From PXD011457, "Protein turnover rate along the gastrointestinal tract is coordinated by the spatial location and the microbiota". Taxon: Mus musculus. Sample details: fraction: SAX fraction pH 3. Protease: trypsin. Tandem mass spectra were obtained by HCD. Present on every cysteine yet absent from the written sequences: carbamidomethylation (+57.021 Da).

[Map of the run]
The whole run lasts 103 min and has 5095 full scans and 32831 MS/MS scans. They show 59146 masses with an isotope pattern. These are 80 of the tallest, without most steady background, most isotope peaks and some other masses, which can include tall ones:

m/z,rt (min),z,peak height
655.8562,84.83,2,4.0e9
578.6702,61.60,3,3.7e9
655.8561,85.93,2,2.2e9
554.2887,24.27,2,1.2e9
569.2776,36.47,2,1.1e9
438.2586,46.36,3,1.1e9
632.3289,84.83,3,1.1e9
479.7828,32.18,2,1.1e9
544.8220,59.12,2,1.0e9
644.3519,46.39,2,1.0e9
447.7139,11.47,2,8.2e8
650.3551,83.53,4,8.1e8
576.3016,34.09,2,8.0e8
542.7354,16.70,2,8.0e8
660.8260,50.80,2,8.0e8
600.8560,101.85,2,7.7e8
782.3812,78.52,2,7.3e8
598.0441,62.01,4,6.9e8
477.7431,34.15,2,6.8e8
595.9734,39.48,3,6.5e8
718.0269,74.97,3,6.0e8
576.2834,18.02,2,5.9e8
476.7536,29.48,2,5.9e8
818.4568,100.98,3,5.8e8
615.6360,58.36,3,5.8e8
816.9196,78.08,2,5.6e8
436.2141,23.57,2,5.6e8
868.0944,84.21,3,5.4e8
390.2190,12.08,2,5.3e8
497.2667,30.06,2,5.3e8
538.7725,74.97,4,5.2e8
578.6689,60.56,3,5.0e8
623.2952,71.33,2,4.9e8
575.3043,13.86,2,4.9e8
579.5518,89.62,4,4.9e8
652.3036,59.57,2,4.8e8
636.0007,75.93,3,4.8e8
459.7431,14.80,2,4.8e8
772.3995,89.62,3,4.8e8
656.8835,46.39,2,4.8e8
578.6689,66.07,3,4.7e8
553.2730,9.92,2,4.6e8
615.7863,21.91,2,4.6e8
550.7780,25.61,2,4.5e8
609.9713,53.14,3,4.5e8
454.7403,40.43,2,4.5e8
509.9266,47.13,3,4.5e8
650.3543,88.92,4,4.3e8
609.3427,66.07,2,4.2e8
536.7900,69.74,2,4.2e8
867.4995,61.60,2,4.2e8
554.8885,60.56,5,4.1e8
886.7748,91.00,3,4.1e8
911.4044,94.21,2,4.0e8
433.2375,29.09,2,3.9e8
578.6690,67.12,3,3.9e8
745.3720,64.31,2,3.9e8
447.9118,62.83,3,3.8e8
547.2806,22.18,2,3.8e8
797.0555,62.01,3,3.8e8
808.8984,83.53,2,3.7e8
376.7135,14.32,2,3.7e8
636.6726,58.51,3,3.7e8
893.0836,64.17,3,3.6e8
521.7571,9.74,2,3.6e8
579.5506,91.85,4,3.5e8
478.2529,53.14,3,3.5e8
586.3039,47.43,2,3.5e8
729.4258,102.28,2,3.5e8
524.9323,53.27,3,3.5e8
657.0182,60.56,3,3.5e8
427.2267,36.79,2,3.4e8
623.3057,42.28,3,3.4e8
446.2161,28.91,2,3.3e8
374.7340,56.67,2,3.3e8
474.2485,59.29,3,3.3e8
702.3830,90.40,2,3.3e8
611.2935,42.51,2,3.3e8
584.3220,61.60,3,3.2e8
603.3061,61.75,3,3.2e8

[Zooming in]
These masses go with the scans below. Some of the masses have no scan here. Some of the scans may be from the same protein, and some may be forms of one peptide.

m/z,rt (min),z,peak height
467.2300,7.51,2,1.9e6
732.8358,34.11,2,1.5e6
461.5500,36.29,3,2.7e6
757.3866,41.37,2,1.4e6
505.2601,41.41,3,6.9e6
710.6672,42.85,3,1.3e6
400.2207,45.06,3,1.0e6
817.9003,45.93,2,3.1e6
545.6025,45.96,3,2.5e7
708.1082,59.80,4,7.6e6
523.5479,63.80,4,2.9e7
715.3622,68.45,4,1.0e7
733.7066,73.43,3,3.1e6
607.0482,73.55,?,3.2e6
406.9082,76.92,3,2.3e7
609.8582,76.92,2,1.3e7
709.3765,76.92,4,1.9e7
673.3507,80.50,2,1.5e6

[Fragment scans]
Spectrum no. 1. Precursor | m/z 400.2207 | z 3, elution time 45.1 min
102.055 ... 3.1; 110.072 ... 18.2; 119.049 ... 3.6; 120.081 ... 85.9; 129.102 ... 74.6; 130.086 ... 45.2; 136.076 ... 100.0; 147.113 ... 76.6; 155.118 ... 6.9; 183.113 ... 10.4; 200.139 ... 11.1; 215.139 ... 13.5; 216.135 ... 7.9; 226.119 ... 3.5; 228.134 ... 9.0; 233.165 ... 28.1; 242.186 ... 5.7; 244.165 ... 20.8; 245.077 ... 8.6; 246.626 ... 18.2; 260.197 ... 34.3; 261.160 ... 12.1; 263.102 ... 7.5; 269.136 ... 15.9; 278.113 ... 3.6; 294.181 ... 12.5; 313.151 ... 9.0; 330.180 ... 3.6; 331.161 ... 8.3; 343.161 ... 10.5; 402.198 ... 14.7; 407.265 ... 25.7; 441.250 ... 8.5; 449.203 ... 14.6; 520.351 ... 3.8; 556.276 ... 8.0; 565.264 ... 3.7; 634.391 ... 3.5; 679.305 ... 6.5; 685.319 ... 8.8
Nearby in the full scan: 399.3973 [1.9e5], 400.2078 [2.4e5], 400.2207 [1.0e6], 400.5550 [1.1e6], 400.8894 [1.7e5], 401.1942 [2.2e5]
Ranked matches:
1. SKDAYNIFLK - 99%
Interpreted peaks:
| m/z | ion |
|---|---|
| 147.113 | y1 |
| 260.197 | y2 |
| 407.265 | y3 |
| 520.351 | y4 |
| 634.391 | y5 |
| 216.135 | b2 |
| 331.161 | b3 |
| 402.198 | b4 |
| 565.264 | b5 |
| 679.305 | b6 |
| 129.102 | y1-H2O |
| 130.086 | y1-NH3 |
| 242.186 | y2-H2O |
| 313.151 | b3-H2O |
| 200.139 | int(NI-CO) |
| 228.134 | int(NI) |
| 233.165 | int(IF-CO) |
| 261.160 | int(IF) |
| 278.113 | int(YN) |
| 120.081 | imm F |
| 136.076 | imm Y |

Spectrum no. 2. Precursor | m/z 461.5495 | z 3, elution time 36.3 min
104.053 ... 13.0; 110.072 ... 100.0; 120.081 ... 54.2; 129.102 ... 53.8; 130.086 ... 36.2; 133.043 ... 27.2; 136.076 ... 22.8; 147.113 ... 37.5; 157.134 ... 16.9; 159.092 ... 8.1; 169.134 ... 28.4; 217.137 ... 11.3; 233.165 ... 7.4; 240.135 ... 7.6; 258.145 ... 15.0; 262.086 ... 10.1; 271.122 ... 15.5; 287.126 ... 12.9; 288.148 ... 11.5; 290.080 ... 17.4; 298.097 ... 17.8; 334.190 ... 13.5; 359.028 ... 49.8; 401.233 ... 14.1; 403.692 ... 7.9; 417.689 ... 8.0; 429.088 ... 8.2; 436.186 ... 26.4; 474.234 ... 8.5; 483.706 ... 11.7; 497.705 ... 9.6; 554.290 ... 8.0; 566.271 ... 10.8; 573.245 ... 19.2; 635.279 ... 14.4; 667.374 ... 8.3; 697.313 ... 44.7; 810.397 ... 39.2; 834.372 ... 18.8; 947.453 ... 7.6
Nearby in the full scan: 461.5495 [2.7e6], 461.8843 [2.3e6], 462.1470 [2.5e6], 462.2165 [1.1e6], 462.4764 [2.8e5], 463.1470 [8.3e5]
Ranked matches:
1. LMRFFDHCEK - 99%
Interpreted peaks:
| m/z | ion |
|---|---|
| 147.113 | y1 |
| 436.186 | y3 |
| 573.245 | y4 |
| 287.126 | y4^2+ |
| 635.279 | y9^2+ |
| 401.233 | b3 |
| 810.397 | b6 |
| 947.453 | b7 |
| 474.234 | b7^2+ |
| 129.102 | y1-H2O |
| 130.086 | y1-NH3 |
| 258.145 | y2-H2O |
| 217.137 | a2 |
| 262.086 | int(CE-CO) |
| 288.148 | int(MR) |
| 290.080 | int(CE) |
| 298.097 | int(HC) |
| 566.271 | int(RFFD) |
| 104.053 | imm M |
| 110.072 | imm H |
| 120.081 | imm F |
| 133.043 | imm C(cam) |

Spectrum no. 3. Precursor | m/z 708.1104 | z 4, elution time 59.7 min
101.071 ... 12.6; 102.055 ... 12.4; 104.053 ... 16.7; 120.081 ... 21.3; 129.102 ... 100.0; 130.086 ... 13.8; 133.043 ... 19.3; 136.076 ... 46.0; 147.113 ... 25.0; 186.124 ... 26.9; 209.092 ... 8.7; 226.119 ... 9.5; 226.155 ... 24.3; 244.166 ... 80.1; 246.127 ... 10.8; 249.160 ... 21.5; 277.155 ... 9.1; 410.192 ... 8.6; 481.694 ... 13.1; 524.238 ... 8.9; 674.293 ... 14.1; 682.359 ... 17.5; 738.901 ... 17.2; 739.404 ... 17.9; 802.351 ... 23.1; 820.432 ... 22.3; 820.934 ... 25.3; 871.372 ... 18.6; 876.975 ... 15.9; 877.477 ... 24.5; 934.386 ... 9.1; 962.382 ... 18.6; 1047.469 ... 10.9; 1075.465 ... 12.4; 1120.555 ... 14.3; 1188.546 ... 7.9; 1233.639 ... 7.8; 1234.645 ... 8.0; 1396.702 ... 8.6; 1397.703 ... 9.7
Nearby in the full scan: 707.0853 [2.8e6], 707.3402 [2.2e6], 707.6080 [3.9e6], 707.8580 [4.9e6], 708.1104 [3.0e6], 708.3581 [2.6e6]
Ranked matches:
1. MQREEQCILYLGPRYGFGEAGKPK at M+2 - 90%
Interpreted peaks:
| m/z | ion |
|---|---|
| 147.113 | y1 |
| 244.166 | y2 |
| 682.359 | y13^2+ |
| 738.901 | y14^2+ |
| 820.432 | y15^2+ |
| 876.975 | y16^2+ |
| 674.293 | b5 |
| 802.351 | b6 |
| 962.382 | b7 |
| 481.694 | b7^2+ |
| 1075.465 | b8 |
| 1188.546 | b9 |
| 129.102 | y1-H2O |
| 130.086 | y1-NH3 |
| 226.155 | y2-H2O |
| 934.386 | a7 |
| 1047.469 | a8 |
| 186.124 | int(GK) |
| 249.160 | int(LY-CO) |
| 277.155 | int(LY) |
| 101.071 | imm Q |
| 102.055 | imm E |
| 104.053 | imm M |
| 120.081 | imm F |
| 133.043 | imm C(cam) |
| 136.076 | imm Y |
| 739.404 | y14^2+ isotope |
| 820.934 | y15^2+ isotope |
| 877.477 | y16^2+ isotope |

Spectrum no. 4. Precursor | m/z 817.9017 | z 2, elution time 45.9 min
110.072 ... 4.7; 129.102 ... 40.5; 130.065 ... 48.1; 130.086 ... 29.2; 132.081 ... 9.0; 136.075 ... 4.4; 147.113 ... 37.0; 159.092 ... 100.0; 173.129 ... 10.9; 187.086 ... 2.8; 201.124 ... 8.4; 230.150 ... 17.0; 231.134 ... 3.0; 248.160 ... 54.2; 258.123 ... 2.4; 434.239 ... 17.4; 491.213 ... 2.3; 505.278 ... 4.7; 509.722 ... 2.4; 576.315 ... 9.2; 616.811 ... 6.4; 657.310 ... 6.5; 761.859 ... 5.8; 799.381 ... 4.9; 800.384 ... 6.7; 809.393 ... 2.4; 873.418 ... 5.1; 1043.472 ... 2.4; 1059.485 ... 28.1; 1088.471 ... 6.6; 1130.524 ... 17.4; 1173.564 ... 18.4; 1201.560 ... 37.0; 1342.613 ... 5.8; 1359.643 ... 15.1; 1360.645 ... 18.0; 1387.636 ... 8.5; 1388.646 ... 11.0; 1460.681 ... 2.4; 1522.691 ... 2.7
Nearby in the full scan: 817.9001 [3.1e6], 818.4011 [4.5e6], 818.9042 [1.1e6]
Ranked matches:
1. ISSDWQRADAAWTK - 99%
Interpreted peaks:
| m/z | ion |
|---|---|
| 147.113 | y1 |
| 248.160 | y2 |
| 434.239 | y3 |
| 505.278 | y4 |
| 576.315 | y5 |
| 616.811 | y10^2+ |
| 201.124 | b2 |
| 873.418 | b7 |
| 1059.485 | b9 |
| 1130.524 | b10 |
| 1201.560 | b11 |
| 1387.636 | b12 |
| 129.102 | y1-H2O |
| 130.086 | y1-NH3 |
| 230.150 | y2-H2O |
| 231.134 | y2-NH3 |
| 173.129 | a2 |
| 1173.564 | a11 |
| 1359.643 | a12 |
| 809.393 | p-NH3^2+ |
| 258.123 | int(AW) |
| 159.092 | imm W |
| 1360.645 | a12 isotope |
| 1388.646 | b12 isotope |

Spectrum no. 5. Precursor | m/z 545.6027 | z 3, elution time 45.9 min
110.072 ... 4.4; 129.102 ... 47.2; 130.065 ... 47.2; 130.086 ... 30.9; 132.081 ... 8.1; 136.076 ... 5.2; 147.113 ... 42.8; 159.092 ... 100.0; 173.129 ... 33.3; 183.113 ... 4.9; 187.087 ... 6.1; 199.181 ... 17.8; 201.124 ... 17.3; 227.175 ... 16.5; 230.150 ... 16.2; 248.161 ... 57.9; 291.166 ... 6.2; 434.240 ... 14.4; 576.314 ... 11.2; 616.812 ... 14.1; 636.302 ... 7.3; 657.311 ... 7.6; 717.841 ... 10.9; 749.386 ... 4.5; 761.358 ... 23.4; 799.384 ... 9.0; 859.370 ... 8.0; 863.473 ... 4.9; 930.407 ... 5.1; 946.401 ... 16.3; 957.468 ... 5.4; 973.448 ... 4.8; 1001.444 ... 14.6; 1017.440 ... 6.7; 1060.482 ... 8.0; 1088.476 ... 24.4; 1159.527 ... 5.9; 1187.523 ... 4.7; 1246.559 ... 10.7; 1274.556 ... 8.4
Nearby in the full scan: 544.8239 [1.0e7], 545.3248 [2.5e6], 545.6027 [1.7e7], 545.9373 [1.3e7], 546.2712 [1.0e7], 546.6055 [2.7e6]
Same neutral mass as scan 4, in a different charge state and at about the same time. The peaks in common include that scan's b2, y1, y2, y3, y5 and y10^2+.
Ranked matches:
1. ISSDWQRADAAWTK - 99%
Interpreted peaks:
| m/z | ion |
|---|---|
| 147.113 | y1 |
| 248.161 | y2 |
| 434.240 | y3 |
| 576.314 | y5 |
| 616.812 | y10^2+ |
| 717.841 | y12^2+ |
| 761.358 | y13^2+ |
| 201.124 | b2 |
| 129.102 | y1-H2O |
| 130.086 | y1-NH3 |
| 230.150 | y2-H2O |
| 183.113 | b2-H2O |
| 173.129 | a2 |
| 159.092 | imm W |

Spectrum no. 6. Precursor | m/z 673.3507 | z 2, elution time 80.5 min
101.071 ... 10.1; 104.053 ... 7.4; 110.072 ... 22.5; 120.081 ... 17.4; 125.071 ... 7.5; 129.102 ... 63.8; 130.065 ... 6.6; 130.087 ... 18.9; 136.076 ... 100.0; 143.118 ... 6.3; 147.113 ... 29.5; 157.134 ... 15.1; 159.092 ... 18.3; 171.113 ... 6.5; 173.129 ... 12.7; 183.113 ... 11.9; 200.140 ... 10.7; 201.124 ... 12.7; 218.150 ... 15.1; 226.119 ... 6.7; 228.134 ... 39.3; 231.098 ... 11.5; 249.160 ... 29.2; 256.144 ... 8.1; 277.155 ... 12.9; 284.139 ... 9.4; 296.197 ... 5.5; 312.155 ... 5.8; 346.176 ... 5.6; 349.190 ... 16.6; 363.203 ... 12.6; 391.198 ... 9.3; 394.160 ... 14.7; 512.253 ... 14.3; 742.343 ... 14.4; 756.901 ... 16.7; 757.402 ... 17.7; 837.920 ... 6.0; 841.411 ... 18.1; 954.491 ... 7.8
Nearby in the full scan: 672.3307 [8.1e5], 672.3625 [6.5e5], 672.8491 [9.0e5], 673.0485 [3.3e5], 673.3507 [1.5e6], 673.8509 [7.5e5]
Ranked matches: unidentified

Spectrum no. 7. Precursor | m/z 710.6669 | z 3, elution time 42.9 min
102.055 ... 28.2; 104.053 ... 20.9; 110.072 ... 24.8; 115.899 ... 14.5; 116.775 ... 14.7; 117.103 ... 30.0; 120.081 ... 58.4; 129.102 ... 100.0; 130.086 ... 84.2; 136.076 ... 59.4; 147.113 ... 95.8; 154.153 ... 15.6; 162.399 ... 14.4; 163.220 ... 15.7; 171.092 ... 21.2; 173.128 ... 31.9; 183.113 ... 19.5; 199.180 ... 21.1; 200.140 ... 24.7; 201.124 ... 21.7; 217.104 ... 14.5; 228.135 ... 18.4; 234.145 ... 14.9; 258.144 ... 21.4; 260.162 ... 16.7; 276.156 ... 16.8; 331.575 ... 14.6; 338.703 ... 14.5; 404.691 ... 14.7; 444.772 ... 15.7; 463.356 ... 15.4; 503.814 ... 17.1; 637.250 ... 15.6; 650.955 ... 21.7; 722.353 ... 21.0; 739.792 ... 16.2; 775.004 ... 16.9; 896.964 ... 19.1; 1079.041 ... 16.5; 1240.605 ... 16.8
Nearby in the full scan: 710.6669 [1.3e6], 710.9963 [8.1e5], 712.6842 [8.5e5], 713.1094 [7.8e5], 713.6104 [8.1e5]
Ranked matches: unidentified

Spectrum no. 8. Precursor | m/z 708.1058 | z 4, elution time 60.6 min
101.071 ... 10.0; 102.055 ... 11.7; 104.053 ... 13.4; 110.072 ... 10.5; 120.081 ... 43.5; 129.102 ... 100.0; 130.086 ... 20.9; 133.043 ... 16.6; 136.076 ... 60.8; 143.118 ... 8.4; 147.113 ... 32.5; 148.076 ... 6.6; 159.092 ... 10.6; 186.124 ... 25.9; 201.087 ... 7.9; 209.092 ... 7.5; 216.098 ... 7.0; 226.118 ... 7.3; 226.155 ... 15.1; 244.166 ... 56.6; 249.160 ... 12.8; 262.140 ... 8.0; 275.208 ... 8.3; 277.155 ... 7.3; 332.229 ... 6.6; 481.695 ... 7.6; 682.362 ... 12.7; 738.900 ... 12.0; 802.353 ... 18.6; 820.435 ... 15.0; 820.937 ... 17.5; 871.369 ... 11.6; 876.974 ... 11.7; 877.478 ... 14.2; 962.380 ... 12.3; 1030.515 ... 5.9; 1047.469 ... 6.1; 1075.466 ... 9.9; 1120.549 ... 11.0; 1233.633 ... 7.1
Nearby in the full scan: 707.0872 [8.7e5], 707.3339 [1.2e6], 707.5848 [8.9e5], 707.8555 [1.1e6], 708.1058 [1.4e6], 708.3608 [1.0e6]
Ranked matches:
1. MQREEQCILYLGPRYGFGEAGKPK at M+2 - 90%
Interpreted peaks:
| m/z | ion |
|---|---|
| 147.113 | y1 |
| 244.166 | y2 |
| 682.362 | y13^2+ |
| 738.900 | y14^2+ |
| 820.435 | y15^2+ |
| 876.974 | y16^2+ |
| 802.353 | b6 |
| 962.380 | b7 |
| 481.695 | b7^2+ |
| 1075.466 | b8 |
| 129.102 | y1-H2O |
| 130.086 | y1-NH3 |
| 226.155 | y2-H2O |
| 1047.469 | a8 |
| 186.124 | int(GK) |
| 201.087 | int(EA) |
| 249.160 | int(LY-CO) |
| 277.155 | int(LY) |
| 101.071 | imm Q |
| 102.055 | imm E |
| 104.053 | imm M |
| 120.081 | imm F |
| 133.043 | imm C(cam) |
| 136.076 | imm Y |
| 820.937 | y15^2+ isotope |
| 877.478 | y16^2+ isotope |

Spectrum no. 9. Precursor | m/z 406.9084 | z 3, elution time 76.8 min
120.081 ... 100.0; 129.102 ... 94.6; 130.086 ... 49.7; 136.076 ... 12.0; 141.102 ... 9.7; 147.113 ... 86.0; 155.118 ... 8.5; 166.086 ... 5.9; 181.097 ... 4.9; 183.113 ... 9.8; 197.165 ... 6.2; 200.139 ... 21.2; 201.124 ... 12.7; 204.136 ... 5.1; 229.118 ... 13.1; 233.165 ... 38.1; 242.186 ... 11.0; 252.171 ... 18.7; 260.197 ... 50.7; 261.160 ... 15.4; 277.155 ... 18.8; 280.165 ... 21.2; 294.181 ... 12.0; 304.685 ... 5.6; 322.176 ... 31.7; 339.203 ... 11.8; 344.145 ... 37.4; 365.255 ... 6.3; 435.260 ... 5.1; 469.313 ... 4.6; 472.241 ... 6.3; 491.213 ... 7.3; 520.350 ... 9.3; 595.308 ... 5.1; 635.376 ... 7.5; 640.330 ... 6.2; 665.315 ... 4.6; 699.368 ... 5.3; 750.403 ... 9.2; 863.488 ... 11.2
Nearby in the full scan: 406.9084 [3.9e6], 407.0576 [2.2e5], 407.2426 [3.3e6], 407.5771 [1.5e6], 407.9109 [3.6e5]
Ranked matches:
1. NLKLDDLFLK - 99%
Interpreted peaks:
| m/z | ion |
|---|---|
| 147.113 | y1 |
| 260.197 | y2 |
| 204.136 | y3^2+ |
| 520.350 | y4 |
| 635.376 | y5 |
| 750.403 | y6 |
| 863.488 | y7 |
| 469.313 | b4 |
| 699.368 | b6 |
| 129.102 | y1-H2O |
| 130.086 | y1-NH3 |
| 242.186 | y2-H2O |
| 339.203 | b3-NH3 |
| 200.139 | a2 |
| 201.124 | int(LD-CO) |
| 229.118 | int(LD) |
| 233.165 | int(LF-CO) |
| 261.160 | int(LF) |
| 344.145 | int(LDD) |
| 472.241 | int(KLDD) |
| 491.213 | int(DDLF) |
| 120.081 | imm F |

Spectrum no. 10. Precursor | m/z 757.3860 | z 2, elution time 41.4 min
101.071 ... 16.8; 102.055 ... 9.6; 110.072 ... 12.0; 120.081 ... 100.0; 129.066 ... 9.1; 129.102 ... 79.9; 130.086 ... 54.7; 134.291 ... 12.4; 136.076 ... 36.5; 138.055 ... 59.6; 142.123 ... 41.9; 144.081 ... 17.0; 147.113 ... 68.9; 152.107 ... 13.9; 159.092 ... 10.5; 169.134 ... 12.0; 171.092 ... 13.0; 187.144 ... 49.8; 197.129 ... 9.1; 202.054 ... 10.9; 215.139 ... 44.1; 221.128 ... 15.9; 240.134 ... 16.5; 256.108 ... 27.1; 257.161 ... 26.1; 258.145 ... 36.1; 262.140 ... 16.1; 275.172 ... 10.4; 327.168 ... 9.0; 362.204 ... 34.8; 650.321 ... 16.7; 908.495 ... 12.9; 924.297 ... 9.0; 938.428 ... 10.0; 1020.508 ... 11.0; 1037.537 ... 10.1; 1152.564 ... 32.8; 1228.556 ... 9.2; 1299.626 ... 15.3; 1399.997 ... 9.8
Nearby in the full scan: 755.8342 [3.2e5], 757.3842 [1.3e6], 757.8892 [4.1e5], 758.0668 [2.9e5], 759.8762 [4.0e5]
Ranked matches:
1. LTFDEYRNISQK - 99%
Interpreted peaks:
| m/z | ion |
|---|---|
| 147.113 | y1 |
| 275.172 | y2 |
| 908.495 | y7 |
| 1037.537 | y8 |
| 1299.626 | y10 |
| 650.321 | y10^2+ |
| 215.139 | b2 |
| 362.204 | b3 |
| 1152.564 | b9 |
| 129.102 | y1-H2O |
| 130.086 | y1-NH3 |
| 257.161 | y2-H2O |
| 258.145 | y2-NH3 |
| 1020.508 | y8-NH3 |
| 197.129 | b2-H2O |
| 187.144 | a2 |
| 101.071 | imm Q |
| 102.055 | imm E |
| 120.081 | imm F |
| 136.076 | imm Y |

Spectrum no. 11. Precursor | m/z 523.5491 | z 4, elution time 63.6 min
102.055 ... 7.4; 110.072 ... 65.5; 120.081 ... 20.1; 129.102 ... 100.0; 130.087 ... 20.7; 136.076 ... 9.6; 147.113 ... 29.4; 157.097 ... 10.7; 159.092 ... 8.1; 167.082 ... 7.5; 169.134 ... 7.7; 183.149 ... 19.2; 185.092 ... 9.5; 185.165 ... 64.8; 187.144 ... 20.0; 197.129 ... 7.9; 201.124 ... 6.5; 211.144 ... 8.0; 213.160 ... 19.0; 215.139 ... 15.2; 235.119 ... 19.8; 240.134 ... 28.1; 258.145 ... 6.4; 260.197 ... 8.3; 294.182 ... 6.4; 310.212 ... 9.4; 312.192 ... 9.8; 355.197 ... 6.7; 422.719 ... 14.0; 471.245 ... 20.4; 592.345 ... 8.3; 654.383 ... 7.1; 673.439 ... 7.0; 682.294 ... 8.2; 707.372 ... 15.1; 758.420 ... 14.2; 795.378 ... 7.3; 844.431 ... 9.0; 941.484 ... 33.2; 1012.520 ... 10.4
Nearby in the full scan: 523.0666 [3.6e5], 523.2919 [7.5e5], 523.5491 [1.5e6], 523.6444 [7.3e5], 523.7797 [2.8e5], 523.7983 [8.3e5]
Ranked matches: none found

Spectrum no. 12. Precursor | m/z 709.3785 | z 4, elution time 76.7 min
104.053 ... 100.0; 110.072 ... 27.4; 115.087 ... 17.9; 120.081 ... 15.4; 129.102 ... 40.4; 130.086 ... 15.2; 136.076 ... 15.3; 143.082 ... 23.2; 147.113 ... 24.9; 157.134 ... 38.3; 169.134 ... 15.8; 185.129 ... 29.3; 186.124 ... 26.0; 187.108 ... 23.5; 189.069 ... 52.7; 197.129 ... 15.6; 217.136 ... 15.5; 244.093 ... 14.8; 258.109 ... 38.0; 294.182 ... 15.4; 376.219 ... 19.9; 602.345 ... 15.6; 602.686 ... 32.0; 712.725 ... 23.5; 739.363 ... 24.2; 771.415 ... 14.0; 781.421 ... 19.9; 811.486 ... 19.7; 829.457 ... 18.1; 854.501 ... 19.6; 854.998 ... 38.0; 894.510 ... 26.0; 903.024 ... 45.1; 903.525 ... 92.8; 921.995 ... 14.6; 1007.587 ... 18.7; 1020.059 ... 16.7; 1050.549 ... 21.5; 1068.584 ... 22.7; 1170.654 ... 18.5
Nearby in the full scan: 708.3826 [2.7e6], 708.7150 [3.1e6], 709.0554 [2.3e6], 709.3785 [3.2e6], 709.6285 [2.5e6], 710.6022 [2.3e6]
Ranked matches:
1. AADVENVPPVISTPHHYLISIYRDK - 90%
Interpreted peaks:
| m/z | ion |
|---|---|
| 147.113 | y1 |
| 781.421 | y6 |
| 894.510 | y7 |
| 1007.587 | y8 |
| 1170.654 | y9 |
| 771.415 | y12^2+ |
| 921.995 | y15^2+ |
| 1020.059 | y17^2+ |
| 1068.584 | y18^2+ |
| 712.725 | y18^3+ |
| 143.082 | b2 |
| 258.109 | b3 |
| 129.102 | y1-H2O |
| 130.086 | y1-NH3 |
| 115.087 | a2 |
| 294.182 | int(VPP) |
| 110.072 | imm H |
| 136.076 | imm Y |

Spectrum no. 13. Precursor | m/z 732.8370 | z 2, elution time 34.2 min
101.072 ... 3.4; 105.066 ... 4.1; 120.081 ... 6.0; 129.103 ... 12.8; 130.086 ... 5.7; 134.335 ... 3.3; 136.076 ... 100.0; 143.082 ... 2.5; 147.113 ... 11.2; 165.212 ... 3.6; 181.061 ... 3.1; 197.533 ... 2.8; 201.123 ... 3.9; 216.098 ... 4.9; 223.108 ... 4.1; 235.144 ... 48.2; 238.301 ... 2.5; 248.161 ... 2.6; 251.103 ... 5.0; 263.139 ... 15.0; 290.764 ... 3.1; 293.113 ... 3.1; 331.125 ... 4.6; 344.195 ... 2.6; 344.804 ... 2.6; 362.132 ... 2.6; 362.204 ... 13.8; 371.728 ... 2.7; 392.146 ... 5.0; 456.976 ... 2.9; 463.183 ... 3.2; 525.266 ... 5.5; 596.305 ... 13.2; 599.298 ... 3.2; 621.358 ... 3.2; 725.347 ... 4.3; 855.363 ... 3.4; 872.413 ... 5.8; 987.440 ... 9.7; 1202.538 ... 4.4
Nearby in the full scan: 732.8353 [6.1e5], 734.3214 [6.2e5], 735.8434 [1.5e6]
Ranked matches:
1. VYSQDFEAYNTK - 99%
Interpreted peaks:
| m/z | ion |
|---|---|
| 147.113 | y1 |
| 248.161 | y2 |
| 362.204 | y3 |
| 525.266 | y4 |
| 596.305 | y5 |
| 725.347 | y6 |
| 872.413 | y7 |
| 987.440 | y8 |
| 1202.538 | y10 |
| 263.139 | b2 |
| 129.103 | y1-H2O |
| 130.086 | y1-NH3 |
| 344.195 | y3-H2O |
| 235.144 | a2 |
| 216.098 | int(SQ) |
| 223.108 | int(YS-CO) |
| 251.103 | int(YS) |
| 331.125 | int(SQD) |
| 392.146 | int(DFE) |
| 463.183 | int(DFEA) |
| 101.072 | imm Q |
| 120.081 | imm F |
| 136.076 | imm Y |

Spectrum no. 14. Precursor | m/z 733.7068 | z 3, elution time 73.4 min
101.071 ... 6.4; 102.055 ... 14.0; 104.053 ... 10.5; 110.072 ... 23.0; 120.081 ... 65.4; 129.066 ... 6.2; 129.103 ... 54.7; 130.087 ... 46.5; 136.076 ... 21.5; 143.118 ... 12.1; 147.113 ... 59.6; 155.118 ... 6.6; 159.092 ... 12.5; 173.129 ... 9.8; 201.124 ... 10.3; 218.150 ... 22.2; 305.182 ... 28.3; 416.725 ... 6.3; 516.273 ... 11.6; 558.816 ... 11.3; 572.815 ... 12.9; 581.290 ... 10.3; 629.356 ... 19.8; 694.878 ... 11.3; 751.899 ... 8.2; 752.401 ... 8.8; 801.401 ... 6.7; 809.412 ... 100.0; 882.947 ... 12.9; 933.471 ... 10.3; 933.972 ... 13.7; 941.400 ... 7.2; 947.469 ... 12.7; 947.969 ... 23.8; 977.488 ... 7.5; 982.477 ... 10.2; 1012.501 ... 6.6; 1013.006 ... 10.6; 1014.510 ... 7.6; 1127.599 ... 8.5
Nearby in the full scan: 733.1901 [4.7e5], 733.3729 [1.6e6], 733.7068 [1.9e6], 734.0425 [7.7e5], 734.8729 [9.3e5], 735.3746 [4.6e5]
Ranked matches:
1. GLYRRGEAQLLMNDFESAK at M+1 - 99%
Interpreted peaks:
| m/z | ion |
|---|---|
| 147.113 | y1 |
| 218.150 | y2 |
| 305.182 | y3 |
| 581.290 | y5 |
| 941.400 | y8 |
| 1014.510 | y17^2+ |
| 416.725 | b7^2+ |
| 516.273 | b9^2+ |
| 572.815 | b10^2+ |
| 629.356 | b11^2+ |
| 694.878 | b12^2+ |
| 751.899 | b13^2+ |
| 809.412 | b14^2+ |
| 882.947 | b15^2+ |
| 947.469 | b16^2+ |
| 129.103 | y1-H2O |
| 130.087 | y1-NH3 |
| 201.124 | y2-NH3 |
| 1127.599 | b10-NH3 |
| 982.477 | b17-NH3^2+ |
| 143.118 | a2 |
| 101.071 | imm Q |
| 102.055 | imm E |
| 104.053 | imm M |
| 120.081 | imm F |
| 136.076 | imm Y |
| 752.401 | b13^2+ isotope |
| 947.969 | b16^2+ isotope |

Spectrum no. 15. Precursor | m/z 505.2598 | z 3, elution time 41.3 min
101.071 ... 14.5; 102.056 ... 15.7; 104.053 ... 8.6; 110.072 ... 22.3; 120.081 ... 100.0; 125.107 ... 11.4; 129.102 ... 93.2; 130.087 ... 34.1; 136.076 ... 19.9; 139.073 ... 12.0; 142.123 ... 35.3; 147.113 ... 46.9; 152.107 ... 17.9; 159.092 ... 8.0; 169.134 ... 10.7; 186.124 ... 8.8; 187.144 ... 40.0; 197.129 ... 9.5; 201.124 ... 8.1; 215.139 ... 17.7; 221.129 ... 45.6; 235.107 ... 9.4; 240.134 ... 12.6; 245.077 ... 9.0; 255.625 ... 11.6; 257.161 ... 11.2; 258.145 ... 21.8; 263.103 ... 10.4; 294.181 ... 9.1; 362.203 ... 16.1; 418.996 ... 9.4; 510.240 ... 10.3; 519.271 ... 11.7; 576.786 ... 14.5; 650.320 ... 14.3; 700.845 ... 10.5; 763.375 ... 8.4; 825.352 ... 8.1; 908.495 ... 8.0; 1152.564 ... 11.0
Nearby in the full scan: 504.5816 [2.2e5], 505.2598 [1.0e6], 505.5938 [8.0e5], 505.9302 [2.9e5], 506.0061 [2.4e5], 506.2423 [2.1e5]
The same neutral mass as scan 10, in a different charge state and at about the same time. Shared peaks include scan 10's b2, b3, b9, y1, y7 and y10^2+.
Ranked matches:
1. LTFDEYRNISQK - 99%
Interpreted peaks:
| m/z | ion |
|---|---|
| 147.113 | y1 |
| 908.495 | y7 |
| 519.271 | y8^2+ |
| 650.320 | y10^2+ |
| 700.845 | y11^2+ |
| 215.139 | b2 |
| 362.203 | b3 |
| 1152.564 | b9 |
| 576.786 | b9^2+ |
| 129.102 | y1-H2O |
| 130.087 | y1-NH3 |
| 257.161 | y2-H2O |
| 258.145 | y2-NH3 |
| 197.129 | b2-H2O |
| 187.144 | a2 |
| 201.124 | int(IS) |
| 235.107 | int(FD-CO) |
| 245.077 | int(DE) |
| 263.103 | int(FD) |
| 101.071 | imm Q |
| 102.056 | imm E |
| 120.081 | imm F |
| 136.076 | imm Y |

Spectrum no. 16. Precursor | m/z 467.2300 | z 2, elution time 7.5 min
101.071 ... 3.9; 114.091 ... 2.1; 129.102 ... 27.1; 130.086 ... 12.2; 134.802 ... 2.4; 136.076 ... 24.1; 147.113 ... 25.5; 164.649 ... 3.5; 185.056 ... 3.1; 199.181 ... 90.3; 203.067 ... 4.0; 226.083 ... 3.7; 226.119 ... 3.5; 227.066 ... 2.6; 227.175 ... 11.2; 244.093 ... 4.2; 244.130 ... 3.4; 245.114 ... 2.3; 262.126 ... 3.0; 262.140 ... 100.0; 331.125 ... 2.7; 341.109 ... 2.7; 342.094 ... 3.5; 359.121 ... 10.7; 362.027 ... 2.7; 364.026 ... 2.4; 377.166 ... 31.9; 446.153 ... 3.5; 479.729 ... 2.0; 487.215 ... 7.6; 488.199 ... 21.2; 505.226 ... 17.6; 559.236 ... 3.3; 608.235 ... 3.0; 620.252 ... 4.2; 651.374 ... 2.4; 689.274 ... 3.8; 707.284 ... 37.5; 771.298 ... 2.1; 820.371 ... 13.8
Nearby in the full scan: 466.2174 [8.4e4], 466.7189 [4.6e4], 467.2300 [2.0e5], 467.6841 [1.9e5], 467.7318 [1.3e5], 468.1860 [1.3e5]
Ranked matches:
1. KDGEEIDK - 95%
Interpreted peaks:
| m/z | ion |
|---|---|
| 147.113 | y1 |
| 262.140 | y2 |
| 244.130 | b2 |
| 559.236 | b5 |
| 129.102 | y1-H2O |
| 130.086 | y1-NH3 |
| 245.114 | y2-NH3 |
| 226.119 | b2-H2O |

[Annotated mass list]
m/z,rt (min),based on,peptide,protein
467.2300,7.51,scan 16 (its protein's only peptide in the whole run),KDGEEIDK,Mybpc1 (rests on one peptide)
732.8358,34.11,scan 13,VYSQDFEAYNTK,Apob
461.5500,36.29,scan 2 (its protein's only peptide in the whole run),LMRFFDHCEK,Minpp1 (rests on one peptide)
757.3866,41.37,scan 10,LTFDEYRNISQK,Anxa3
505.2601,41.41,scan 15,LTFDEYRNISQK,Anxa3
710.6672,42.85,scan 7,no label,-
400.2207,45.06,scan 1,SKDAYNIFLK,Lrpprc
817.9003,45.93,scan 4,ISSDWQRADAAWTK,Lrpprc
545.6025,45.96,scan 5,ISSDWQRADAAWTK,Lrpprc
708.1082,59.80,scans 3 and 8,MQREEQCILYLGPRYGFGEAGKPK at M+2,Fkbp5
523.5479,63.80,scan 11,no label,-
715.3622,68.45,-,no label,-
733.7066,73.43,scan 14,GLYRRGEAQLLMNDFESAK at M+1,Fkbp5
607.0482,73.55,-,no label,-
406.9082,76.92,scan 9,NLKLDDLFLK,Lrpprc
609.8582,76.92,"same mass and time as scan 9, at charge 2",NLKLDDLFLK,Lrpprc
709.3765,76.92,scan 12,AADVENVPPVISTPHHYLISIYRDK,Ap3m1
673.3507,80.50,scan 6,no label,-

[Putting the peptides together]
- Scans 1, 4, 5 and 9: 3 peptides of Leucine-rich PPR motif-containing protein, mitochondrial (Lrpprc, Q6PB66). These scans cover residues 966-979, 1047-1056 and 1346-1355 of its 1392 residues.
- Scans 3, 8 and 14: 2 peptides of Peptidyl-prolyl cis-trans isomerase FKBP5 (Fkbp5, Q64378). These scans cover residues 209-232 and 353-371 of its 456 residues.